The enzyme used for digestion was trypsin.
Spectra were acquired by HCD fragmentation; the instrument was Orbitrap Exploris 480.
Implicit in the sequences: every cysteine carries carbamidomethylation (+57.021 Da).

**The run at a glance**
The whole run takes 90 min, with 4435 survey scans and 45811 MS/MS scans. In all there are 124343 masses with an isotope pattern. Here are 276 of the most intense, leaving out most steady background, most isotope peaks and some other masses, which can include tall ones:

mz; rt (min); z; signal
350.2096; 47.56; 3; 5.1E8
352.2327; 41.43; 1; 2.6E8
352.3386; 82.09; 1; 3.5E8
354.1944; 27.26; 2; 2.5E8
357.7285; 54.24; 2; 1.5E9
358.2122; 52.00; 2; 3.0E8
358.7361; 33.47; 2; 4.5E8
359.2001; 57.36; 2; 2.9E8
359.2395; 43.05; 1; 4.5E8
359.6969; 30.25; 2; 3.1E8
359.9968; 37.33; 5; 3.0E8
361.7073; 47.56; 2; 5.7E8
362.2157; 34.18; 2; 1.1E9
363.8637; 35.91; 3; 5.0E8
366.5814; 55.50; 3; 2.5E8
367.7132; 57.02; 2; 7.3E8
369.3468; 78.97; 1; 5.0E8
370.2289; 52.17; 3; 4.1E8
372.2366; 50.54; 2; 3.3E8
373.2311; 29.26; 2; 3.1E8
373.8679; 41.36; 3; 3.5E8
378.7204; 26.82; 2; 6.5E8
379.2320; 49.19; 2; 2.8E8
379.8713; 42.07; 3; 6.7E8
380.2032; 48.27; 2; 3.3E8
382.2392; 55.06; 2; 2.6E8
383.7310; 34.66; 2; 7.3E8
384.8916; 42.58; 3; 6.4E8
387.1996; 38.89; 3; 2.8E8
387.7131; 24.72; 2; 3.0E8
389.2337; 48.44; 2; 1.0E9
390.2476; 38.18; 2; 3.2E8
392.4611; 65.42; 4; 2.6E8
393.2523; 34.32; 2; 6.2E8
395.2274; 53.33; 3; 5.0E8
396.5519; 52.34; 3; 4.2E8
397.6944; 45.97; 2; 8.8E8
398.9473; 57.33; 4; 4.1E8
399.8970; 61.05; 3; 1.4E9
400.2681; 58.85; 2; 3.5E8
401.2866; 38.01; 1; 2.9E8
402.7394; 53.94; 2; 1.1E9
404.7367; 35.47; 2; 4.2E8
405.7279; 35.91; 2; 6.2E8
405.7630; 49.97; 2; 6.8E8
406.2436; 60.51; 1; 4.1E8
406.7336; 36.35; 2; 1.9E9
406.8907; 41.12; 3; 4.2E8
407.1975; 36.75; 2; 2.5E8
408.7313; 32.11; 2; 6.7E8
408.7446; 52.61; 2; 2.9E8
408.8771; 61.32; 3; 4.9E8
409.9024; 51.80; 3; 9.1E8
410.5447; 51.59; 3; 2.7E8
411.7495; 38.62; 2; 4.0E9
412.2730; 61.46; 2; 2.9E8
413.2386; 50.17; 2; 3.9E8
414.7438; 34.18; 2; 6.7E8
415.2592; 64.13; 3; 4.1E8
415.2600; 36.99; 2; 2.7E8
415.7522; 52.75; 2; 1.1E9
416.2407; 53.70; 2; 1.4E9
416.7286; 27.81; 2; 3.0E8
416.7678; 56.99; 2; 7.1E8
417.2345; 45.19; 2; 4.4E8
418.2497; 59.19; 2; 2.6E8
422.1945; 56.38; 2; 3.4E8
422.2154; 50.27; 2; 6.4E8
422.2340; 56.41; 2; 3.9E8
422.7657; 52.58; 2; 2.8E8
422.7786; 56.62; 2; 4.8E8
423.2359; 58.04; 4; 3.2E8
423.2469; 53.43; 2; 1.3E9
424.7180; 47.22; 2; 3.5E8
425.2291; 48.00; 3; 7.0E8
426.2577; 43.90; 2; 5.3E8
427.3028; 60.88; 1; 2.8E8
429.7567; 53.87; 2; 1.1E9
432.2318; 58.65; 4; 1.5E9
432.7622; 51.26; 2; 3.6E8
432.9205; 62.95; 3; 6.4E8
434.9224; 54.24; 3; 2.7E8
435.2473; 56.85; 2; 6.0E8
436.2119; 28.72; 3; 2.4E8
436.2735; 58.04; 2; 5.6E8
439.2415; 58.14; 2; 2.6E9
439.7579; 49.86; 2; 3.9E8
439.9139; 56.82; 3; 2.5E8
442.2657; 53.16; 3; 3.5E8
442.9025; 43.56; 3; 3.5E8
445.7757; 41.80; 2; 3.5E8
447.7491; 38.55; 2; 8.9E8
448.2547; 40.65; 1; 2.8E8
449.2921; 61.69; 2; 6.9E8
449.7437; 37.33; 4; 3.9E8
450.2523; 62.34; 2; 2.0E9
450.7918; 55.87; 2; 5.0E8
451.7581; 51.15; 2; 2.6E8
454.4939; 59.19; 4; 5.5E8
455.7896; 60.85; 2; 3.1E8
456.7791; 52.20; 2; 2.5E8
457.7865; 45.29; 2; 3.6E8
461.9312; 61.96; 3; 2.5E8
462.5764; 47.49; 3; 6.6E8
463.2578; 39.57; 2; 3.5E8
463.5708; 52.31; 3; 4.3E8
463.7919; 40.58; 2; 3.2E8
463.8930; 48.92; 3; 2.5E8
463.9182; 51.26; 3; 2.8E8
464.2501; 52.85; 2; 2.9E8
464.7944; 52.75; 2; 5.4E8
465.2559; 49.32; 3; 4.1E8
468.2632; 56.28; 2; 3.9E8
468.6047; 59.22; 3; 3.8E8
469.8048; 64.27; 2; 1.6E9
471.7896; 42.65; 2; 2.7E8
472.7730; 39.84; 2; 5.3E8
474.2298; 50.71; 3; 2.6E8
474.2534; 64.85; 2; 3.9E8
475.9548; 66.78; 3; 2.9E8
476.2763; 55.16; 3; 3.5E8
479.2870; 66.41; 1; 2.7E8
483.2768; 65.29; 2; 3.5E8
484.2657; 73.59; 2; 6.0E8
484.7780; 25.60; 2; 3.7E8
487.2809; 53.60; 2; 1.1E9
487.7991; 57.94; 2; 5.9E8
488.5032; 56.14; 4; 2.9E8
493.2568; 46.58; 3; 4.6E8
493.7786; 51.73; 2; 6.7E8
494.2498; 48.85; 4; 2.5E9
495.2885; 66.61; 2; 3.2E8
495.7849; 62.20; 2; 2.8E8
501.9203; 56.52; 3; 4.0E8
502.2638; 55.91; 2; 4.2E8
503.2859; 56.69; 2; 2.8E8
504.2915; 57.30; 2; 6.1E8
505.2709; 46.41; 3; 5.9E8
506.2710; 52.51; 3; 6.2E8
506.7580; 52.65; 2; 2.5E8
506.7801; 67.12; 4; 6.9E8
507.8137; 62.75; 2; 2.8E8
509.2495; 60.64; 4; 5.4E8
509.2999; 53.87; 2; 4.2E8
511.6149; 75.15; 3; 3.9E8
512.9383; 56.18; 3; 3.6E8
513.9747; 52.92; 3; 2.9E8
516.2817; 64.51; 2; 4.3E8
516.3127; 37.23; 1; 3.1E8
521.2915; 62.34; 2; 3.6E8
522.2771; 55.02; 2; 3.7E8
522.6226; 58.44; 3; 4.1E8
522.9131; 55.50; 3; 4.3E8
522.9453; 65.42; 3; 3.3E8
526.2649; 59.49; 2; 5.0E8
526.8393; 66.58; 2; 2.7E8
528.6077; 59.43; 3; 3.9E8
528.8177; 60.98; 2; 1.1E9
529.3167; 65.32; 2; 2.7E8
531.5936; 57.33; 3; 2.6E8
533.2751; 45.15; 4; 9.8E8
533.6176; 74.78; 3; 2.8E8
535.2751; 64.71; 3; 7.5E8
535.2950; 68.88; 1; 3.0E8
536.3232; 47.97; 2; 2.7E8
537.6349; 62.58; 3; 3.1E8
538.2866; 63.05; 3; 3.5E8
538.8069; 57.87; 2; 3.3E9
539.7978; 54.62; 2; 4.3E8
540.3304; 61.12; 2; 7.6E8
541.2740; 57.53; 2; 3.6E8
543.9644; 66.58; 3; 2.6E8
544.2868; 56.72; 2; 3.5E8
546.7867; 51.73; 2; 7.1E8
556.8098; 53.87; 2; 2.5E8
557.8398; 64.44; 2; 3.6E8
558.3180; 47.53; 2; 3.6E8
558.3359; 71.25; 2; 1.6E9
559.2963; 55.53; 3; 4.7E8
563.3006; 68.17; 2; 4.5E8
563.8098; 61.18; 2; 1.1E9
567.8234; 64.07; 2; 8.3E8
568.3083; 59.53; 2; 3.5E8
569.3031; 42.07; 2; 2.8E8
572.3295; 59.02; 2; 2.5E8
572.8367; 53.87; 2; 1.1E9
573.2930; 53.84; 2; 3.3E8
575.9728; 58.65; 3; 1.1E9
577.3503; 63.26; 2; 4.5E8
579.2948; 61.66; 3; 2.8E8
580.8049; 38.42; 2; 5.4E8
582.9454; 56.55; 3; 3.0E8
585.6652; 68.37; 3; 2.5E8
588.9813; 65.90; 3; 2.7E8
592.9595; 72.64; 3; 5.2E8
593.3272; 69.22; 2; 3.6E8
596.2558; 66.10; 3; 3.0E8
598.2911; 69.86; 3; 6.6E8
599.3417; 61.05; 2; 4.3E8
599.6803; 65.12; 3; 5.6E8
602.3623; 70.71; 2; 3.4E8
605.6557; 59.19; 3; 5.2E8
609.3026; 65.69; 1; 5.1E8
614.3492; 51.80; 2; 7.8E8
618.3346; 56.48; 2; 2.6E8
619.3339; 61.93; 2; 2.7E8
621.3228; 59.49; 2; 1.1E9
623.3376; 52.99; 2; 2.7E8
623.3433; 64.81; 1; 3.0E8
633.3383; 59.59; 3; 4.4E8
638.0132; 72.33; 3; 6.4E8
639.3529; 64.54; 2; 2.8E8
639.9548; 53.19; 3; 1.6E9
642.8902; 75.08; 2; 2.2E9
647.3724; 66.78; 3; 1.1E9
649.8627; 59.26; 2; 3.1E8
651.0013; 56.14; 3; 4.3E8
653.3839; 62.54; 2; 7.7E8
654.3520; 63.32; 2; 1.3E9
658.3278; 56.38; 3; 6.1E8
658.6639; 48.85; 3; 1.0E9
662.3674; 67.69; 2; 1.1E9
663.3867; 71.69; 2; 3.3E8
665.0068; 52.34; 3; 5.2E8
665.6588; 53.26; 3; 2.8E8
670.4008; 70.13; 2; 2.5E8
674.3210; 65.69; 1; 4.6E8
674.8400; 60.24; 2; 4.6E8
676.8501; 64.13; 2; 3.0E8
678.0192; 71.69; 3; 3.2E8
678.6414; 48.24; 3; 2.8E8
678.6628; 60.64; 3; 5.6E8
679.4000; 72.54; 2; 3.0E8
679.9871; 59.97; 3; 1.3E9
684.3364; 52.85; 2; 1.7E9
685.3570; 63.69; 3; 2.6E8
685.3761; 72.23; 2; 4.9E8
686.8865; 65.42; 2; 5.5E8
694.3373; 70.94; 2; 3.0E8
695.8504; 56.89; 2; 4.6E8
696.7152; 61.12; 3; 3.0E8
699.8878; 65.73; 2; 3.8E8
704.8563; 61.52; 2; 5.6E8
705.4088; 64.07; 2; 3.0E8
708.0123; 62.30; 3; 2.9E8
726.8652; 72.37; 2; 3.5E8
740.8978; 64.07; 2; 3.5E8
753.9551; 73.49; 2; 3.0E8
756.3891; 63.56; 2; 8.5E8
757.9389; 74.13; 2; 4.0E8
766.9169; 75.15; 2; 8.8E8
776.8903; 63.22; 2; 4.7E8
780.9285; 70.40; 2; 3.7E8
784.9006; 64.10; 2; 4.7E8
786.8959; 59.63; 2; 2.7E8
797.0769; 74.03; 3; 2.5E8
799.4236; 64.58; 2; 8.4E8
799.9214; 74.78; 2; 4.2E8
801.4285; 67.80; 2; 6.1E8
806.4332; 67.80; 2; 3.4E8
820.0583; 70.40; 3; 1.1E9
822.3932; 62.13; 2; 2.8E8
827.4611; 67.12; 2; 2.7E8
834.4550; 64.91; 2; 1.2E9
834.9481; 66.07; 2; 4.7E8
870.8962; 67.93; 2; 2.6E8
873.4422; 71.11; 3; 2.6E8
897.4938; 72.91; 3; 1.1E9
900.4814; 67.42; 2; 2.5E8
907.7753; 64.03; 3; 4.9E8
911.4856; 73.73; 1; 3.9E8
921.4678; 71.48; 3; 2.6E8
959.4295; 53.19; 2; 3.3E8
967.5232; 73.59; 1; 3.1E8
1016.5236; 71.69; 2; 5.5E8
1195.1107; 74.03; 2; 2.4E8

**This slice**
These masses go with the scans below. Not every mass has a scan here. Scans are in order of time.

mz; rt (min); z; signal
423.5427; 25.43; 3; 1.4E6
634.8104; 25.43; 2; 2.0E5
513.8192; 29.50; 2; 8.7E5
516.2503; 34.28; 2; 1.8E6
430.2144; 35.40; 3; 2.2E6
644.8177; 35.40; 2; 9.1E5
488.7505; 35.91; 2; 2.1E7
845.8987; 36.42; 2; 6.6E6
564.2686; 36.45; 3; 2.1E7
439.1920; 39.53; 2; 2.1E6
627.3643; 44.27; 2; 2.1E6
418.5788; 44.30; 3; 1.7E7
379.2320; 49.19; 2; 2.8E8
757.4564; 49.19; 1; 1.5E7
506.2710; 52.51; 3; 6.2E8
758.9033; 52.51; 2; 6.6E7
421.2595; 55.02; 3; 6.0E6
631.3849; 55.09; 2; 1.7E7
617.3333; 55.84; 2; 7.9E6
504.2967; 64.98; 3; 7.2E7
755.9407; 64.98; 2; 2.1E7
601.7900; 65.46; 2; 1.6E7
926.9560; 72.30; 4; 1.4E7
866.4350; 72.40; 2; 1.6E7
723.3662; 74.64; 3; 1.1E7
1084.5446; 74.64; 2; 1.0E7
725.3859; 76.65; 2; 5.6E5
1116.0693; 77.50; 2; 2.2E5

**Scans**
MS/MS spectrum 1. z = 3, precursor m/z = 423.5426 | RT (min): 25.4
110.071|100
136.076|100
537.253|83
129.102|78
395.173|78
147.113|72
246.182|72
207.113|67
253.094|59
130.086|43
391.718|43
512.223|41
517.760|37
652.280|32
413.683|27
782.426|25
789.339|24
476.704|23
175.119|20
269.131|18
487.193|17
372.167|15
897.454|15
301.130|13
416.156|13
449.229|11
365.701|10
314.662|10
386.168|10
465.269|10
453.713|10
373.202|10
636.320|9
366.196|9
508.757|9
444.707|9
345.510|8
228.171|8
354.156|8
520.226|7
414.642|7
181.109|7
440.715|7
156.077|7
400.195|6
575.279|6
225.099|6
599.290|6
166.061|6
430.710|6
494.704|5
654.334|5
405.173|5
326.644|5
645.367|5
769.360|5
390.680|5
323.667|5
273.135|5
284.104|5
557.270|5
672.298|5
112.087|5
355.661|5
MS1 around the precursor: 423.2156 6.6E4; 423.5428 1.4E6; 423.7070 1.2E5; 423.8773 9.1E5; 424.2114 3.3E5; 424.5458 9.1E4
Explained peaks:
147.11 y1
246.18 y2
181.11 y3^2
645.37 y5
782.43 y6
391.72 y6^2
897.45 y7
449.23 y7^2
517.76 y8^2
345.51 y8^3
599.29 y9^2
372.17 b3
487.19 b4
390.68 b6^2
512.22 b8^2
129.10 y1-18
130.09 y1-17
228.17 y2-18
440.72 y7-17^2
508.76 y8-18^2
354.16 b3-18
207.11 a2
225.10 internal-HD-28
253.09 internal-HD
273.14 internal-YH-28
301.13 internal-YH
400.20 internal-RQD
416.16 internal-YHD
537.25 internal-DHRQ
110.07 immonium H
112.09 immonium R-17
136.08 immonium Y
Assignment: AYHDHRQDVK 99%

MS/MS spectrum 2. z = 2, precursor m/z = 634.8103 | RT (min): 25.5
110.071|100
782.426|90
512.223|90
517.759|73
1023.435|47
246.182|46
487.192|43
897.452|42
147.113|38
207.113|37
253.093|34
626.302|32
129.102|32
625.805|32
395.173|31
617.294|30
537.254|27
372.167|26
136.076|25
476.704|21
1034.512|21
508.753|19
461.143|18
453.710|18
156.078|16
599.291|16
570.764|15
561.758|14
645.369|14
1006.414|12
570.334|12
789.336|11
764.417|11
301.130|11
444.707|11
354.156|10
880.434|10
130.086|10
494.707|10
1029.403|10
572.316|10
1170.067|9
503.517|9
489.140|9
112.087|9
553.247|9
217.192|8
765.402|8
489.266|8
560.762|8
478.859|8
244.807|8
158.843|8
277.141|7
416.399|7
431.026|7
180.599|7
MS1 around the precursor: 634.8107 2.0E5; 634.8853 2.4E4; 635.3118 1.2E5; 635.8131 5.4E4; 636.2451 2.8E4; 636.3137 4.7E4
The same neutral mass as scan 1, at another charge and at about the same time. Recurring here: scan 1's b8^2, y1, y2, y5, y6, y7, y8^2 and y9^2.
Explained peaks:
147.11 y1
246.18 y2
489.27 y4
645.37 y5
782.43 y6
897.45 y7
1034.51 y8
517.76 y8^2
599.29 y9^2
372.17 b3
487.19 b4
1023.44 b8
512.22 b8^2
561.76 b9^2
129.10 y1-18
130.09 y1-17
764.42 y6-18
765.40 y6-17
880.43 y7-17
508.75 y8-18^2
354.16 b3-18
1006.41 b8-17
553.25 b9-17^2
207.11 a2
625.81 parent-18^2
626.30 parent-17^2
253.09 internal-HD
301.13 internal-YH
537.25 internal-DHRQ
110.07 immonium H
112.09 immonium R-17
136.08 immonium Y
Assignment: AYHDHRQDVK 99%

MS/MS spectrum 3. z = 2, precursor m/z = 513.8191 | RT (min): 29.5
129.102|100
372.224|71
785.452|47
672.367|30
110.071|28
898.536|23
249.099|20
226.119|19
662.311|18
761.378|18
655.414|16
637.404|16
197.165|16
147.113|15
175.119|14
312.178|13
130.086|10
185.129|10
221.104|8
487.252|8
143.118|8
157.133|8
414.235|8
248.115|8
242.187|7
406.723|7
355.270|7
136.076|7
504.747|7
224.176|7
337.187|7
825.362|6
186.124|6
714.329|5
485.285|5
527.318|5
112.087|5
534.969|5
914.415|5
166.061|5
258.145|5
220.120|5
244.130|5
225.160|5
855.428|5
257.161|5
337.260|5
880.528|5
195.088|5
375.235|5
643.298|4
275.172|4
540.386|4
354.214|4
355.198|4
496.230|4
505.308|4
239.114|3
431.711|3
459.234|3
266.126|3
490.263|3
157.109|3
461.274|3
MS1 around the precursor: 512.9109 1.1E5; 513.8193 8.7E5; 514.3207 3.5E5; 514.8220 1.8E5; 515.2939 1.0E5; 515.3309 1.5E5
Explained peaks:
147.11 y1
275.17 y2
372.22 y3
487.25 y4
244.13 y4^2
672.37 y6
785.45 y7
898.54 y8
242.19 b2
355.27 b3
540.39 b5
655.41 b6
880.53 b8
129.10 y1-18
130.09 y1-17
257.16 y2-18
258.15 y2-17
354.21 y3-18
355.20 y3-17
224.18 b2-18
225.16 b2-17
337.26 b3-18
637.40 b6-18
505.31 parent-17^2
186.12 internal-GK
226.12 internal-PQ
414.24 internal-IGKD
Assignment: KLIGKDPQK 99%

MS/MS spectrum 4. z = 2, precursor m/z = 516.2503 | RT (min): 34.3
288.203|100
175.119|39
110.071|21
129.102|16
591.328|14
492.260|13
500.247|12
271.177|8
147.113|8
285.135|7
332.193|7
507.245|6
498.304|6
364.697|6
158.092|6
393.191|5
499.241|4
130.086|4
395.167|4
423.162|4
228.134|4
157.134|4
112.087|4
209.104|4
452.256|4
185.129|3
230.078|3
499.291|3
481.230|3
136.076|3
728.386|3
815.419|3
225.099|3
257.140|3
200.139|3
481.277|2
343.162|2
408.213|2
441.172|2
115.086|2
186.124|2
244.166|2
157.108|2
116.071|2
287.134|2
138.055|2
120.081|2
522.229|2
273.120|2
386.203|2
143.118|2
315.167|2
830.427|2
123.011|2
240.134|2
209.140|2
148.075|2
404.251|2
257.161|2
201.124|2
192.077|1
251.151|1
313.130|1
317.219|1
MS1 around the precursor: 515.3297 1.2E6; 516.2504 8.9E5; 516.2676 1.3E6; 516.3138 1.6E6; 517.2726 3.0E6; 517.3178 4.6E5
Explained peaks:
175.12 y1
393.19 y3
492.26 y4
591.33 y5
728.39 y6
364.70 y6^2
815.42 y7
408.21 y7^2
441.17 b4
157.11 y1-18
158.09 y1-17
423.16 b4-18
522.23 b5-18
507.25 parent-18^2
110.07 immonium H
112.09 immonium R-17
Assignment: ESSHVVSMR 99%

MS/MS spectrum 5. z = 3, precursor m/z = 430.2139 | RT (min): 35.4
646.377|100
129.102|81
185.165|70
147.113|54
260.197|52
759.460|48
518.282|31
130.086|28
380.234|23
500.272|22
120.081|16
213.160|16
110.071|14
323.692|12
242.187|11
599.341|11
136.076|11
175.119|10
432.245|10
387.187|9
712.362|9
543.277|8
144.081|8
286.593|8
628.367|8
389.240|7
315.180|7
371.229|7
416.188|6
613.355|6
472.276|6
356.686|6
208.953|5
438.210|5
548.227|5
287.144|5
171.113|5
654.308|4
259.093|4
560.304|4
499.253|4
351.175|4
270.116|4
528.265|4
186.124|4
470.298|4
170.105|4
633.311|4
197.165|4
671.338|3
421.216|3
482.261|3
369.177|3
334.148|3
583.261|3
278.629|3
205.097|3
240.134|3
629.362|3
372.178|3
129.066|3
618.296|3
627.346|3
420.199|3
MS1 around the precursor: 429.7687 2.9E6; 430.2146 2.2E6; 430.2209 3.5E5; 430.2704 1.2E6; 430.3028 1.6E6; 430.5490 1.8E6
Explained peaks:
147.11 y1
260.20 y2
432.25 y4
560.30 y5
351.18 b3
438.21 b4
129.10 y1-18
130.09 y1-17
242.19 y2-18
543.28 y5-17
671.34 y6-17
334.15 b3-17
420.20 b4-18
583.26 b5-18
186.12 a2
110.07 immonium H
136.08 immonium Y
Assignment: NVHSYQQGDLK 99%
Likely co-fragmented peptide: VLKEEIK/2 at m/z 429.77, with b2 213.16, y3 389.24, b4 470.30, y4 518.28, b5 599.34, y5 646.38, y6 759.46

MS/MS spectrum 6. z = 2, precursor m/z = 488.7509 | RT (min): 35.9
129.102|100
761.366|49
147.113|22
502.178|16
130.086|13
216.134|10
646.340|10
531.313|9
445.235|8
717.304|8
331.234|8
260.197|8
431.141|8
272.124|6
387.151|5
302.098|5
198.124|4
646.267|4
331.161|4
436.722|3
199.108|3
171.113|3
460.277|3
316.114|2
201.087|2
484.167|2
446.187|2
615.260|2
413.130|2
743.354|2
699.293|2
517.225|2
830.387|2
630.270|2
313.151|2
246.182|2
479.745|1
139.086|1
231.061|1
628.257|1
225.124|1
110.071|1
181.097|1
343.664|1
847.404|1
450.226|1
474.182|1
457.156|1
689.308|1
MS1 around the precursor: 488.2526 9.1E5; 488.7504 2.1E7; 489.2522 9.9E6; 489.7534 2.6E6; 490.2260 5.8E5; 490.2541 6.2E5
Explained peaks:
147.11 y1
260.20 y2
331.23 y3
460.28 y4
531.31 y5
646.34 y6
761.37 y7
445.24 y8^2
216.13 b2
331.16 b3
446.19 b4
517.23 b5
646.27 b6
717.30 b7
830.39 b8
129.10 y1-18
130.09 y1-17
743.35 y7-18
436.72 y8-17^2
198.12 b2-18
199.11 b2-17
313.15 b3-18
628.26 b6-18
699.29 b7-18
689.31 a7
479.75 parent-18^2
201.09 internal-AE
231.06 internal-DD
272.12 internal-AEA
302.10 internal-DDA
316.11 internal-DAE
387.15 internal-DAEA
431.14 internal-DDAE
Assignment: SKDDAEAIK 99%

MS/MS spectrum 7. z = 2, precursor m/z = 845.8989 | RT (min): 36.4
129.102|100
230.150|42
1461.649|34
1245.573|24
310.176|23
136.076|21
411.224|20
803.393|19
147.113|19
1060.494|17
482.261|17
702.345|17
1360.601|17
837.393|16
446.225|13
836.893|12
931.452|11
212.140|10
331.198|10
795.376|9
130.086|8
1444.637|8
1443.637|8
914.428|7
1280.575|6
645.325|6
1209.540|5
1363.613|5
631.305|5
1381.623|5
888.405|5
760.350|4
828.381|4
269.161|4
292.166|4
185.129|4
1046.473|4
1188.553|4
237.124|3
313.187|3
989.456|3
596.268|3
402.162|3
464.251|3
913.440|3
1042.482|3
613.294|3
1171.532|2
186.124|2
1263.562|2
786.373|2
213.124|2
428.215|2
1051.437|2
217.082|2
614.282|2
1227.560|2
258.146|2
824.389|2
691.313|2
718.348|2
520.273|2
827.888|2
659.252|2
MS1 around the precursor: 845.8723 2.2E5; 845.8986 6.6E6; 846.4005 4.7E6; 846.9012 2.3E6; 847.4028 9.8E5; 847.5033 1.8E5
Explained peaks:
147.11 y1
310.18 y2
411.22 y3
482.26 y4
645.33 y5
702.35 y6
803.39 y7
931.45 y8
1060.49 y9
1188.55 y10
1245.57 y11
1360.60 y12
1461.65 y13
795.38 y14^2
230.15 b2
331.20 b3
446.23 b4
631.31 b6
760.35 b7
888.41 b8
989.46 b9
1046.47 b10
1209.54 b11
1280.58 b12
1381.62 b13
691.31 b13^2
129.10 y1-18
130.09 y1-17
292.17 y2-18
464.25 y4-18
786.37 y7-17
913.44 y8-18
914.43 y8-17
1042.48 y9-18
1171.53 y10-17
1227.56 y11-18
1443.64 y13-18
212.14 b2-18
213.12 b2-17
313.19 b3-18
428.22 b4-18
613.29 b6-18
614.28 b6-17
596.27 b11-18^2
1363.61 b13-18
836.89 parent-18^2
837.39 parent-17^2
217.08 internal-TD
402.16 internal-TDGQ
136.08 immonium Y
1444.64 y13-18 M+1
Assignment: TKTDGQEQTGYATYK 99%

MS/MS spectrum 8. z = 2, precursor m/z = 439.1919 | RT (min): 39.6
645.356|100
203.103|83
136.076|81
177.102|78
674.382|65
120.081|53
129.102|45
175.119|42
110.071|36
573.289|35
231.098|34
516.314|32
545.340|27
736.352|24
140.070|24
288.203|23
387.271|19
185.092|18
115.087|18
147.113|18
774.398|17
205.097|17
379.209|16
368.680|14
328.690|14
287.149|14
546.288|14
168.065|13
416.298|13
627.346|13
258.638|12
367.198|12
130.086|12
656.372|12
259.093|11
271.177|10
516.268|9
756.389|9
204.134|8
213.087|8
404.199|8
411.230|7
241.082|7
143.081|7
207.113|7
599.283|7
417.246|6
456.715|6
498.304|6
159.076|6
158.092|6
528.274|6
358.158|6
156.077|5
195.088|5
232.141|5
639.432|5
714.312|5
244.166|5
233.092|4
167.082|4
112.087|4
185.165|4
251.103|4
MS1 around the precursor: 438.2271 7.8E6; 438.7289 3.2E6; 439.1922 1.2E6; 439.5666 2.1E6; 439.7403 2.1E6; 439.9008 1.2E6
Explained peaks:
147.11 y1
204.13 y2
367.20 y3
599.28 y5
714.31 y6
129.10 y1-18
130.09 y1-17
251.10 a2
136.08 immonium Y
Assignment: YDTMYGK 90%
Likely co-fragmented peptide: TEEEVLR/2 at m/z 438.23, with y1 175.12, b2 231.10, y2 288.20, y3 387.27, y4 516.31, y5 645.36, y6 774.40

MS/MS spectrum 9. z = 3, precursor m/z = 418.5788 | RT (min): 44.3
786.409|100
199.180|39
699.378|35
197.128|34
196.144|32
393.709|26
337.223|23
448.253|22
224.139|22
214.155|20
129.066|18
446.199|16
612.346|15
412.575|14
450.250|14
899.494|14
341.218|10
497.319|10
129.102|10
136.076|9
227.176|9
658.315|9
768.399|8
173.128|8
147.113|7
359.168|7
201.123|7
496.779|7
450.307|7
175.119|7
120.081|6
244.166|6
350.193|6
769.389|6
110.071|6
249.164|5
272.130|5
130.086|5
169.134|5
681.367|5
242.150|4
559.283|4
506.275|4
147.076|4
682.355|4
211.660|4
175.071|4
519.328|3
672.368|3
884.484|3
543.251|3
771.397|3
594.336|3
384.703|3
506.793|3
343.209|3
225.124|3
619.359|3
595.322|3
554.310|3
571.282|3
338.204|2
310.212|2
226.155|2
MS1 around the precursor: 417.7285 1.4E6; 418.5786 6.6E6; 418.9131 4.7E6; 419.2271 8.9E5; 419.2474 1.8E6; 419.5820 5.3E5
Explained peaks:
147.11 y1
244.17 y2
341.22 y3
497.32 y4
249.16 y4^2
612.35 y5
699.38 y6
350.19 y6^2
786.41 y7
393.71 y7^2
899.49 y8
450.25 y8^2
506.79 y9^2
242.15 b2
554.31 b10^2
129.10 y1-18
130.09 y1-17
226.16 y2-18
594.34 y5-18
595.32 y5-17
681.37 y6-18
682.36 y6-17
768.40 y7-18
769.39 y7-17
384.70 y7-18^2
224.14 b2-18
225.12 b2-17
337.22 b3-18
338.20 b3-17
450.31 b4-18
448.25 b8-18^2
496.78 b9-18^2
214.16 a2
412.58 parent-18^3
147.08 internal-SS-28
173.13 internal-IS-28
175.07 internal-SS
199.18 internal-II-28
201.12 internal-IS
227.18 internal-II
359.17 internal-SDR
446.20 internal-SSDR
Assignment: QIIISSDRPPK 99%

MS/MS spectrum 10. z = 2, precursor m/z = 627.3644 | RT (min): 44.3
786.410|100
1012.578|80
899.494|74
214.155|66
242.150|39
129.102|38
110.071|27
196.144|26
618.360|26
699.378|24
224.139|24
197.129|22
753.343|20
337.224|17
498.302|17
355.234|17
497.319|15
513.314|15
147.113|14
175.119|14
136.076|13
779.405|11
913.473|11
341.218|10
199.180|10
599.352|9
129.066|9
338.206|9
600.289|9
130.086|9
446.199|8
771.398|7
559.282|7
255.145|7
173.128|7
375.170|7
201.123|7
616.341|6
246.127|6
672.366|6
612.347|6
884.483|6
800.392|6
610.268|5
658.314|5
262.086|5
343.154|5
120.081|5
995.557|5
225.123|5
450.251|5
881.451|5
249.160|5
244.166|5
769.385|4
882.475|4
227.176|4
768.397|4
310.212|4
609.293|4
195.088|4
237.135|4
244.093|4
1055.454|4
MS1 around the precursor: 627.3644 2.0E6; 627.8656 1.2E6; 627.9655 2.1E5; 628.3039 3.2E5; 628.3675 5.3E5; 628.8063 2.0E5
The same neutral mass as scan 9, in a different charge state and at about the same time. Shared peaks include scan 9's y2, y3, y4, y5, y6, y7, y8 and y8^2.
Explained peaks:
147.11 y1
244.17 y2
341.22 y3
497.32 y4
612.35 y5
699.38 y6
786.41 y7
899.49 y8
450.25 y8^2
1012.58 y9
242.15 b2
355.23 b3
129.10 y1-18
130.09 y1-17
768.40 y7-18
769.39 y7-17
882.48 y8-17
995.56 y9-17
224.14 b2-18
225.12 b2-17
337.22 b3-18
338.21 b3-17
214.16 a2
618.36 parent-18^2
173.13 internal-IS-28
199.18 internal-II-28
201.12 internal-IS
227.18 internal-II
446.20 internal-SSDR
Assignment: QIIISSDRPPK 99%

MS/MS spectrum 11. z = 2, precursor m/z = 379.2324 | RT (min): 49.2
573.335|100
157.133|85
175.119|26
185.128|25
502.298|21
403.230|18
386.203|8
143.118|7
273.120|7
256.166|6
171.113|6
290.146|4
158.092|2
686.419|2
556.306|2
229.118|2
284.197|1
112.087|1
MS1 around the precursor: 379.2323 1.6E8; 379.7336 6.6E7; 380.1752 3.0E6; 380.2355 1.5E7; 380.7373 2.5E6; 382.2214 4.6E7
Explained peaks:
175.12 y1
290.15 y2
403.23 y3
502.30 y4
573.34 y5
686.42 y6
185.13 b2
256.17 b3
158.09 y1-17
273.12 y2-17
386.20 y3-17
556.31 y5-17
157.13 a2
143.12 internal-AV-28
171.11 internal-AV
229.12 internal-LD
284.20 internal-IAV
112.09 immonium R-17
Assignment: AIAVLDR 99%

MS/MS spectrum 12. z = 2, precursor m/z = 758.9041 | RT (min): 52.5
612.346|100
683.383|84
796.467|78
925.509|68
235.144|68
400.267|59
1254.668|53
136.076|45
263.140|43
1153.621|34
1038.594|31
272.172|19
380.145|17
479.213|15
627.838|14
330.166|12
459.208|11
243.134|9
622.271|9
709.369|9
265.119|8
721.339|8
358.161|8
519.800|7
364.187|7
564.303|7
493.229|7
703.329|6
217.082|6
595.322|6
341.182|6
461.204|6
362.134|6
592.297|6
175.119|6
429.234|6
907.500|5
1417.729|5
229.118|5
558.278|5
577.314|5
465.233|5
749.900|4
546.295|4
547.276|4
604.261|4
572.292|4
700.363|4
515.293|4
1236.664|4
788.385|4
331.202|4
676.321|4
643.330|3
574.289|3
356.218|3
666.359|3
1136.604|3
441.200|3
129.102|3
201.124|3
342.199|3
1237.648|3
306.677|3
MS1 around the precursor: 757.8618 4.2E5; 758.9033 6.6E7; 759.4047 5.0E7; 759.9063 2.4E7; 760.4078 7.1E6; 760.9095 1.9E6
Explained peaks:
175.12 y1
272.17 y2
400.27 y3
515.29 y4
612.35 y5
683.38 y6
342.20 y6^2
796.47 y7
925.51 y8
1038.59 y9
519.80 y9^2
1153.62 y10
577.31 y10^2
1254.67 y11
627.84 y11^2
1417.73 y12
709.37 y12^2
263.14 b2
364.19 b3
479.21 b4
592.30 b5
721.34 b6
595.32 y5-17
666.36 y6-17
907.50 y8-18
1136.60 y10-17
1236.66 y11-18
1237.65 y11-17
700.36 y12-18^2
461.20 b4-18
574.29 b5-18
703.33 b6-18
235.14 a2
564.30 a5
749.90 parent-18^2
201.12 internal-DL-28
217.08 internal-TD
229.12 internal-DL
243.13 internal-LE
265.12 internal-YT
330.17 internal-TDL
341.18 internal-PDK
356.22 internal-LEL
358.16 internal-DLE
362.13 internal-YTD-18
380.15 internal-YTD
459.21 internal-TDLE
493.23 internal-YTDL
136.08 immonium Y
Assignment: VYTDLELAPDKPR 99%

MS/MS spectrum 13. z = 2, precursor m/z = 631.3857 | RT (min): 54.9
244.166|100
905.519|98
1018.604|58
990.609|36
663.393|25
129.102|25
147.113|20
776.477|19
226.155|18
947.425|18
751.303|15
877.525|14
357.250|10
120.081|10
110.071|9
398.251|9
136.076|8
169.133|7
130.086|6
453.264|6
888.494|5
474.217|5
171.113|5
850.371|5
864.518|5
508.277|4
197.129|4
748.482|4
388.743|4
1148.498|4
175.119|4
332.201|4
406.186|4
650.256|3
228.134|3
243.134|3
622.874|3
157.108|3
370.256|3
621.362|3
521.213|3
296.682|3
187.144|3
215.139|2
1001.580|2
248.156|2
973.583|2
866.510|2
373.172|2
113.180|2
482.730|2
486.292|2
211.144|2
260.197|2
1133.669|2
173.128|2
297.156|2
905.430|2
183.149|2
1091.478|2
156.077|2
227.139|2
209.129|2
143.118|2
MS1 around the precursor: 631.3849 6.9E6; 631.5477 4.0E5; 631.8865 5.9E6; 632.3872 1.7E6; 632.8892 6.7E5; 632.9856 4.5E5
Explained peaks:
147.11 y1
244.17 y2
357.25 y3
486.29 y4
864.52 y8
398.25 b3
296.68 b5^2
663.39 b6
332.20 b6^2
776.48 b7
388.74 b7^2
905.52 b8
453.26 b8^2
1018.60 b9
129.10 y1-18
130.09 y1-17
226.16 y2-18
227.14 y2-17
888.49 b8-17
1001.58 b9-17
370.26 a3
748.48 a7
877.53 a8
990.61 a9
622.87 parent-17^2
183.15 internal-LP-28
211.14 internal-LP
215.14 internal-LE-28
243.13 internal-LE
508.28 internal-PPALE
621.36 internal-PPALEL
Assignment: RQLPPALELPK 99%

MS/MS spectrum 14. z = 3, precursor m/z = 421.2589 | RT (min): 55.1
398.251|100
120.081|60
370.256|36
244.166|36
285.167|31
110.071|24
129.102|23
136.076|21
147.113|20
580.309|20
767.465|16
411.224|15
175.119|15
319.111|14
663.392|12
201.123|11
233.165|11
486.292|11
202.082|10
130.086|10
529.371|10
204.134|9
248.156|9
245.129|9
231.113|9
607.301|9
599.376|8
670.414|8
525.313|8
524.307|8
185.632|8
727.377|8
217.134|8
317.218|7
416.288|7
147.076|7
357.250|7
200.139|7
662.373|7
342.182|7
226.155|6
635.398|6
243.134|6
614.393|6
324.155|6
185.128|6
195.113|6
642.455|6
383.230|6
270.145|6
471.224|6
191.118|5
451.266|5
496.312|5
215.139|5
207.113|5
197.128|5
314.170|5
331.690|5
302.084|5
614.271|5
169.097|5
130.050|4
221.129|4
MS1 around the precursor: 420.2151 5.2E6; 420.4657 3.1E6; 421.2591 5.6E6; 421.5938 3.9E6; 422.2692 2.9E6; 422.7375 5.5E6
The same neutral mass as scan 13, at another charge and at about the same time. The peaks in common include scan 13's b3, b6, y1, y2, y3 and y4.
Explained peaks:
147.11 y1
244.17 y2
357.25 y3
486.29 y4
599.38 y5
670.41 y6
767.47 y7
285.17 b2
398.25 b3
248.16 b4^2
663.39 b6
129.10 y1-18
130.09 y1-17
226.16 y2-18
191.12 b3-17^2
370.26 a3
635.40 a6
314.17 internal-ALE
411.22 internal-PALE
524.31 internal-PALEL
Assignment: RQLPPALELPK 99%

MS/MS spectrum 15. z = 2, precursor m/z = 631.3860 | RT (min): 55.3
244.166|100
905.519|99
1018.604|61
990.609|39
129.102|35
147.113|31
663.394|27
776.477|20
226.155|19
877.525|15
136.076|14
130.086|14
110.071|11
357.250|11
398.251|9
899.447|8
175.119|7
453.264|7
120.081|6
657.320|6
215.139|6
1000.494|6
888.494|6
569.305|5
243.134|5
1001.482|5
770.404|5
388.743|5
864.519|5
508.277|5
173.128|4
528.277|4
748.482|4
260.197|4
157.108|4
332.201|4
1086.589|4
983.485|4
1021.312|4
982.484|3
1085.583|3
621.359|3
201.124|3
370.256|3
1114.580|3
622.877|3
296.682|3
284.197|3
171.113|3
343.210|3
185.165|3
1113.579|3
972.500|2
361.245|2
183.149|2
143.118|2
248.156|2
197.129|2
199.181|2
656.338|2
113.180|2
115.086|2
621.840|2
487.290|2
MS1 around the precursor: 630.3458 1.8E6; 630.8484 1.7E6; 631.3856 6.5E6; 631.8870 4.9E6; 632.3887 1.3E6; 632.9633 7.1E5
Same precursor as scan 13 and at about the same time. Recurring here: scan 13's b7^2, b8, b8^2, b9, y1, y2, y3 and y8.
Explained peaks:
147.11 y1
244.17 y2
357.25 y3
864.52 y8
398.25 b3
296.68 b5^2
663.39 b6
332.20 b6^2
776.48 b7
388.74 b7^2
905.52 b8
453.26 b8^2
1018.60 b9
129.10 y1-18
130.09 y1-17
226.16 y2-18
888.49 b8-17
370.26 a3
748.48 a7
877.53 a8
990.61 a9
622.88 parent-17^2
215.14 internal-LE-28
243.13 internal-LE
508.28 internal-PPALE
621.36 internal-PPALEL
Assignment: RQLPPALELPK 99%

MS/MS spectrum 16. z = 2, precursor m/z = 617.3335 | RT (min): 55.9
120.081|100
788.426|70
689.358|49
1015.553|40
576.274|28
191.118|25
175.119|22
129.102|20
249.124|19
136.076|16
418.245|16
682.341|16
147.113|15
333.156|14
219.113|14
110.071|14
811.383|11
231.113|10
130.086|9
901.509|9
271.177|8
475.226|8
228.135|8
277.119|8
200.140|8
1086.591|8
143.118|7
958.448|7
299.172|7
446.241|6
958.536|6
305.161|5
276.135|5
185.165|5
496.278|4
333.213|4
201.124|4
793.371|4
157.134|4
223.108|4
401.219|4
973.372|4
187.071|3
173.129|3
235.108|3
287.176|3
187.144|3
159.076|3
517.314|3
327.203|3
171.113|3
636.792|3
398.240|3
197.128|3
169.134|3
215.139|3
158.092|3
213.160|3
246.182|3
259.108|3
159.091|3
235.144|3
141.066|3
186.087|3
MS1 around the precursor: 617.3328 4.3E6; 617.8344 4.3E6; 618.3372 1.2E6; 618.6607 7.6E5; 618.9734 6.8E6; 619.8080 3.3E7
Explained peaks:
175.12 y1
475.23 y4
576.27 y5
689.36 y6
788.43 y7
901.51 y8
958.54 y9
1015.55 y10
1086.59 y11
219.11 b2
276.14 b3
333.16 b4
446.24 b5
158.09 y1-17
191.12 a2
305.16 a4
418.25 a5
143.12 internal-GI-28
171.11 internal-GI
185.17 internal-IV-28
186.09 internal-AN
187.14 internal-IT-28
197.13 internal-IT-18
213.16 internal-IV
215.14 internal-IT
228.14 internal-GGI
299.17 internal-AGGI
327.20 internal-GGIV
120.08 immonium F
Assignment: FAGGIVITANDR 99%

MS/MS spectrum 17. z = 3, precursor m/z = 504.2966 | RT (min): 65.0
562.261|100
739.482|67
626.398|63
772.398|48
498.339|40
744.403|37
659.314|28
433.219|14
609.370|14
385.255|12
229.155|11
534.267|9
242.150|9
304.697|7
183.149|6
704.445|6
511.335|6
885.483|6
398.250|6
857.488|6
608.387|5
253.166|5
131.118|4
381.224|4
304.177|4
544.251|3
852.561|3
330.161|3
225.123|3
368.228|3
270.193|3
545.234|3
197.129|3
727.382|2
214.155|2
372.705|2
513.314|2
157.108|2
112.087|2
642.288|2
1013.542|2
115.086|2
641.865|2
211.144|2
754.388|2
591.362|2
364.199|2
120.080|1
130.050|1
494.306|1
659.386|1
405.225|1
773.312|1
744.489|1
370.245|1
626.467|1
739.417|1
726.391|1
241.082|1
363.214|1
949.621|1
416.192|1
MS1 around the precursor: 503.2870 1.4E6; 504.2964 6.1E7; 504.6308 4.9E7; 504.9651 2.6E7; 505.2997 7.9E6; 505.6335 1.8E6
Explained peaks:
229.16 y2
385.26 y3
498.34 y4
626.40 y5
739.48 y6
370.25 y6^2
852.56 y7
949.62 y8
304.18 b2
433.22 b3
562.26 b4
659.31 b5
330.16 b5^2
772.40 b6
885.48 b7
1013.54 b8
641.87 b10^2
211.14 y2-18
368.23 y3-17
609.37 y5-17
416.19 b3-17
544.25 b4-18
545.23 b4-17
642.29 b5-17
754.39 b6-18
405.23 a3
534.27 a4
744.40 a6
857.49 a7
214.16 internal-LQ-28
242.15 internal-LQ
270.19 internal-IR
398.25 internal-QIR
511.34 internal-LQIR
112.09 immonium R-17
120.08 immonium F
Assignment: RFEEPILQIRPL 99%

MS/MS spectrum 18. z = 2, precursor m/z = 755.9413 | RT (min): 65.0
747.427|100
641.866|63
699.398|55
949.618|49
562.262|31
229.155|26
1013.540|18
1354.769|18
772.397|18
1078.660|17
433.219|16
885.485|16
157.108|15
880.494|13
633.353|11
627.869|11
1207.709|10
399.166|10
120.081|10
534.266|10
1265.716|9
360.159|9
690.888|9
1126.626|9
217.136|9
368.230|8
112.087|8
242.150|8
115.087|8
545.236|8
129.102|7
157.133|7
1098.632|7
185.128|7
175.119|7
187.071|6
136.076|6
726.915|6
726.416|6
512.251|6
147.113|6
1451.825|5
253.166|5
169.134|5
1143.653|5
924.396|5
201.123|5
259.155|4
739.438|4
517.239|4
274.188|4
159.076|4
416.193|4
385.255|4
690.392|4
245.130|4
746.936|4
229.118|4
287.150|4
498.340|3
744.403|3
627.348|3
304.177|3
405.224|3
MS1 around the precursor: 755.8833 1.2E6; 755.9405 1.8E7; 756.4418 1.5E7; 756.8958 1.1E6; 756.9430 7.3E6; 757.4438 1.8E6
Same neutral mass as scan 17, at another charge and at about the same time. Recurring here: scan 17's b6, b7, b8, b10^2, y2, y3, y4 and y8.
Explained peaks:
229.16 y2
385.26 y3
498.34 y4
949.62 y8
1078.66 y9
1207.71 y10
1354.77 y11
304.18 b2
433.22 b3
562.26 b4
772.40 b6
885.49 b7
1013.54 b8
1126.63 b9
641.87 b10^2
690.39 b11^2
368.23 y3-17
287.15 b2-17
416.19 b3-17
545.24 b4-17
633.35 b10-17^2
405.22 a3
534.27 a4
744.40 a6
1098.63 a9
746.94 parent-18^2
747.43 parent-17^2
242.15 internal-LQ
112.09 immonium R-17
120.08 immonium F
Assignment: RFEEPILQIRPL 99%

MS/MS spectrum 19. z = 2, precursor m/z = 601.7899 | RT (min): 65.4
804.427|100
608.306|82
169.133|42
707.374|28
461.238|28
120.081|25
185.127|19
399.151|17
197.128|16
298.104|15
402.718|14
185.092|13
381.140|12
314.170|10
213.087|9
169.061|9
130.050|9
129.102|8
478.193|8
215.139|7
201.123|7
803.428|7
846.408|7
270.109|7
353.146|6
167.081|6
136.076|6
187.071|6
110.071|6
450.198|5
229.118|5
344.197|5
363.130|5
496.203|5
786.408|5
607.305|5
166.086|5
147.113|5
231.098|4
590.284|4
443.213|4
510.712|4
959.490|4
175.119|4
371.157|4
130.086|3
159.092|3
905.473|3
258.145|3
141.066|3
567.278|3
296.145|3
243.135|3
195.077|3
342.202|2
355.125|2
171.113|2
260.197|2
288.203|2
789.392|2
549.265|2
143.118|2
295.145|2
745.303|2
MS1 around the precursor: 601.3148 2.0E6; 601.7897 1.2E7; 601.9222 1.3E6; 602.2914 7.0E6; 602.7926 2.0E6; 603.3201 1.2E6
Explained peaks: no assignments
Assignment: unidentified

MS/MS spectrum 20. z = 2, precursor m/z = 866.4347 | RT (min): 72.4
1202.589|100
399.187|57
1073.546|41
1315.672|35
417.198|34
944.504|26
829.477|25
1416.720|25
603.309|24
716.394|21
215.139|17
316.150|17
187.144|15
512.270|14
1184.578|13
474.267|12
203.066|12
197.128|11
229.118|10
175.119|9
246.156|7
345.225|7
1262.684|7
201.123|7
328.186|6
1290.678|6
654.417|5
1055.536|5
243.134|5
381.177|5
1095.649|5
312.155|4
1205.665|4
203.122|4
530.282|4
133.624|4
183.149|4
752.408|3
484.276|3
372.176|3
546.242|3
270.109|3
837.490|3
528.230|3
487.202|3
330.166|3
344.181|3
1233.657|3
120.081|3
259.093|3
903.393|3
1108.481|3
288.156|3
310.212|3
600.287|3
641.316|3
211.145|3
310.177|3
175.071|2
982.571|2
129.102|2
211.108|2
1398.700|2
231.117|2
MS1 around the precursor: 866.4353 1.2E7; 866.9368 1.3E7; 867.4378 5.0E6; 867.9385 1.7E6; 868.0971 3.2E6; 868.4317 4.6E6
Explained peaks:
175.12 y1
246.16 y2
345.23 y3
474.27 y4
603.31 y5
716.39 y6
829.48 y7
944.50 y8
1073.55 y9
1202.59 y10
1315.67 y11
1416.72 y12
203.07 b2
316.15 b3
417.20 b4
530.28 b5
903.39 b8
1055.54 y9-18
1184.58 y10-18
1398.70 y12-18
399.19 b4-18
512.27 b5-18
641.32 b6-18
175.07 a2
288.16 a3
187.14 internal-IT-28
197.13 internal-IT-18
201.12 internal-DI-28
215.14 internal-IT
229.12 internal-DI
243.13 internal-IE
259.09 internal-EE
312.16 internal-DIT-18
330.17 internal-DIT
344.18 internal-TIE
372.18 internal-IEE
487.20 internal-IEED
Assignment: SDITIEEDLIEEVAR 99%

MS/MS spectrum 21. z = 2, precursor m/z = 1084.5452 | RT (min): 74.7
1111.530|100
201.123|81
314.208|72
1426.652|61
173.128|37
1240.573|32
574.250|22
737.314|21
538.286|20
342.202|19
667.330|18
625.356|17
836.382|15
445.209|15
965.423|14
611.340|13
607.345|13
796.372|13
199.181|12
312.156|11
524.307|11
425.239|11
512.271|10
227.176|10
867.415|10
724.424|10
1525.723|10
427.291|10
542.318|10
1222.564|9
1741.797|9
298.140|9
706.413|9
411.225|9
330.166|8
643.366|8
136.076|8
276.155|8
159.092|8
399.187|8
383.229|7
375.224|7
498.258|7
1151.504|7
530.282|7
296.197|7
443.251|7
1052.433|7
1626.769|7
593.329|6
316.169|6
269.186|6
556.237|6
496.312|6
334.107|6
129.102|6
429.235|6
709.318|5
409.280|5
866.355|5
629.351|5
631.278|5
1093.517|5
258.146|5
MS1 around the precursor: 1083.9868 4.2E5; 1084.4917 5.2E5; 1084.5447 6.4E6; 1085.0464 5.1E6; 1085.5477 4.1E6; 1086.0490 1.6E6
Explained peaks:
276.16 y2
375.22 y3
538.29 y4
667.33 y5
796.37 y6
867.42 y7
1111.53 y9
1240.57 y10
1426.65 y11
1525.72 y12
1626.77 y13
1741.80 y14
201.12 b2
314.21 b3
427.29 b4
542.32 b5
643.37 b6
129.10 y1-18
258.15 y2-18
1093.52 y9-18
1222.56 y10-18
296.20 b3-18
409.28 b4-18
524.31 b5-18
625.36 b6-18
724.42 b7-18
173.13 a2
199.18 internal-LI-28
227.18 internal-LI
312.16 internal-IDT-18
330.17 internal-IDT
342.20 internal-LID
429.24 internal-IDTV
443.25 internal-LIDT
445.21 internal-EPFA
574.25 internal-PFAEE
737.31 internal-PFAEEY
136.08 immonium Y
159.09 immonium W
Assignment: TVLIDTVWEPFAEEYVEK 99%

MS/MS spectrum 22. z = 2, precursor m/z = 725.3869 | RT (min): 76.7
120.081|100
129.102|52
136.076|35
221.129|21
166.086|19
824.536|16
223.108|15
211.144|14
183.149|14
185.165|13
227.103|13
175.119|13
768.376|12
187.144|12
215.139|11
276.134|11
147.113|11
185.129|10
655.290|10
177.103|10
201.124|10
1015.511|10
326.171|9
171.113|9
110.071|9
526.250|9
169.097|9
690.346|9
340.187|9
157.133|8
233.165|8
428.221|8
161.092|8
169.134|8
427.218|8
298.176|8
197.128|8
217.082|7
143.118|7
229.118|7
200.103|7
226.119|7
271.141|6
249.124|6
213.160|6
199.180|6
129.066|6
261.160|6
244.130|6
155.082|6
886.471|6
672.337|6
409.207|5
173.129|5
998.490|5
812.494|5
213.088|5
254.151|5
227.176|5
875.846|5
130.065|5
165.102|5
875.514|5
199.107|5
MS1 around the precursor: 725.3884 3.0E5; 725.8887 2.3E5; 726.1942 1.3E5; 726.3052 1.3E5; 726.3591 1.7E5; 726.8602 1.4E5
Explained peaks:
166.09 y1
223.11 y2
185.13 b2
690.35 b7
886.47 b9
1015.51 b10
672.34 b7-18
157.13 a2
254.15 internal-GPV
326.17 internal-PVE
120.08 immonium F
Assignment: LAFAETGPVEVIGF 80%; alternatively another sequence or form 20%

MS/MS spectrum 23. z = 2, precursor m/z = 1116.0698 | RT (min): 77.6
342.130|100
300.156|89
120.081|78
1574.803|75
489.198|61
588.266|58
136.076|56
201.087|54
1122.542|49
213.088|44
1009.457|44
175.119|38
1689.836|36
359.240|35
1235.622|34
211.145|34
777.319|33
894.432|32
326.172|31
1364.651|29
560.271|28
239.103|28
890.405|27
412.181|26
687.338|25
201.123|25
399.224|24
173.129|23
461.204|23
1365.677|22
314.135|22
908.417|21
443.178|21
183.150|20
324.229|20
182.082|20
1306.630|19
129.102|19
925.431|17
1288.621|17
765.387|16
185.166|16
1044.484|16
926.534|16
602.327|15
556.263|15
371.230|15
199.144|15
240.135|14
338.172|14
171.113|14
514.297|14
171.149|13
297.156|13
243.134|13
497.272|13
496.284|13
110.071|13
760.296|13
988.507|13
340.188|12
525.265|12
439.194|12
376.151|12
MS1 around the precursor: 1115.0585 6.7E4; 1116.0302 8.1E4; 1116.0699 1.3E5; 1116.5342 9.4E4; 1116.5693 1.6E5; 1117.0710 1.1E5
Explained peaks:
175.12 y1
359.24 y3
602.33 y6
765.39 y7
894.43 y8
1009.46 y9
1122.54 y10
1235.62 y11
1574.80 y14
1689.84 y15
201.12 b2
240.14 b3-18
412.18 b5-17
525.27 b6-17
173.13 a2
300.16 internal-DAL
326.17 internal-IDP
340.19 internal-PLE
136.08 immonium Y
Assignment: SLGNGIDPLEIIDEYGADALR 90%

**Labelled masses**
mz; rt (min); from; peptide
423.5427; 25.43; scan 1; AYHDHRQDVK
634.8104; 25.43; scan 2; AYHDHRQDVK
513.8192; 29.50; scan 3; KLIGKDPQK
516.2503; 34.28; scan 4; ESSHVVSMR
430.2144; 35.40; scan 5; NVHSYQQGDLK
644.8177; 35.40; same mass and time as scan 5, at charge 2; NVHSYQQGDLK
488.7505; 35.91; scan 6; SKDDAEAIK
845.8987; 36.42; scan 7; TKTDGQEQTGYATYK
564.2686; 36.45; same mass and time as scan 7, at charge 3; TKTDGQEQTGYATYK
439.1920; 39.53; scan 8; YDTMYGK
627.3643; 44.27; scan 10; QIIISSDRPPK
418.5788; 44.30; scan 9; QIIISSDRPPK
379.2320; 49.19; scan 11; AIAVLDR
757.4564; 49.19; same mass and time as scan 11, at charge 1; AIAVLDR
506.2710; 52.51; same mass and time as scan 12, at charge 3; VYTDLELAPDKPR
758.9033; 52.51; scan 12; VYTDLELAPDKPR
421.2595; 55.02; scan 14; RQLPPALELPK
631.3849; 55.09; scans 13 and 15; RQLPPALELPK
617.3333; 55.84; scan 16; FAGGIVITANDR
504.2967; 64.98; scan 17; RFEEPILQIRPL
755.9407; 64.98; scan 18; RFEEPILQIRPL
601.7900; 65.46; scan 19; unlabelled
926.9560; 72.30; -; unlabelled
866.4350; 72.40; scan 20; SDITIEEDLIEEVAR
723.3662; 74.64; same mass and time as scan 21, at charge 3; TVLIDTVWEPFAEEYVEK
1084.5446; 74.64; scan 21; TVLIDTVWEPFAEEYVEK
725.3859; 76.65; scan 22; LAFAETGPVEVIGF (uncertain)
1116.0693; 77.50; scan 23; SLGNGIDPLEIIDEYGADALR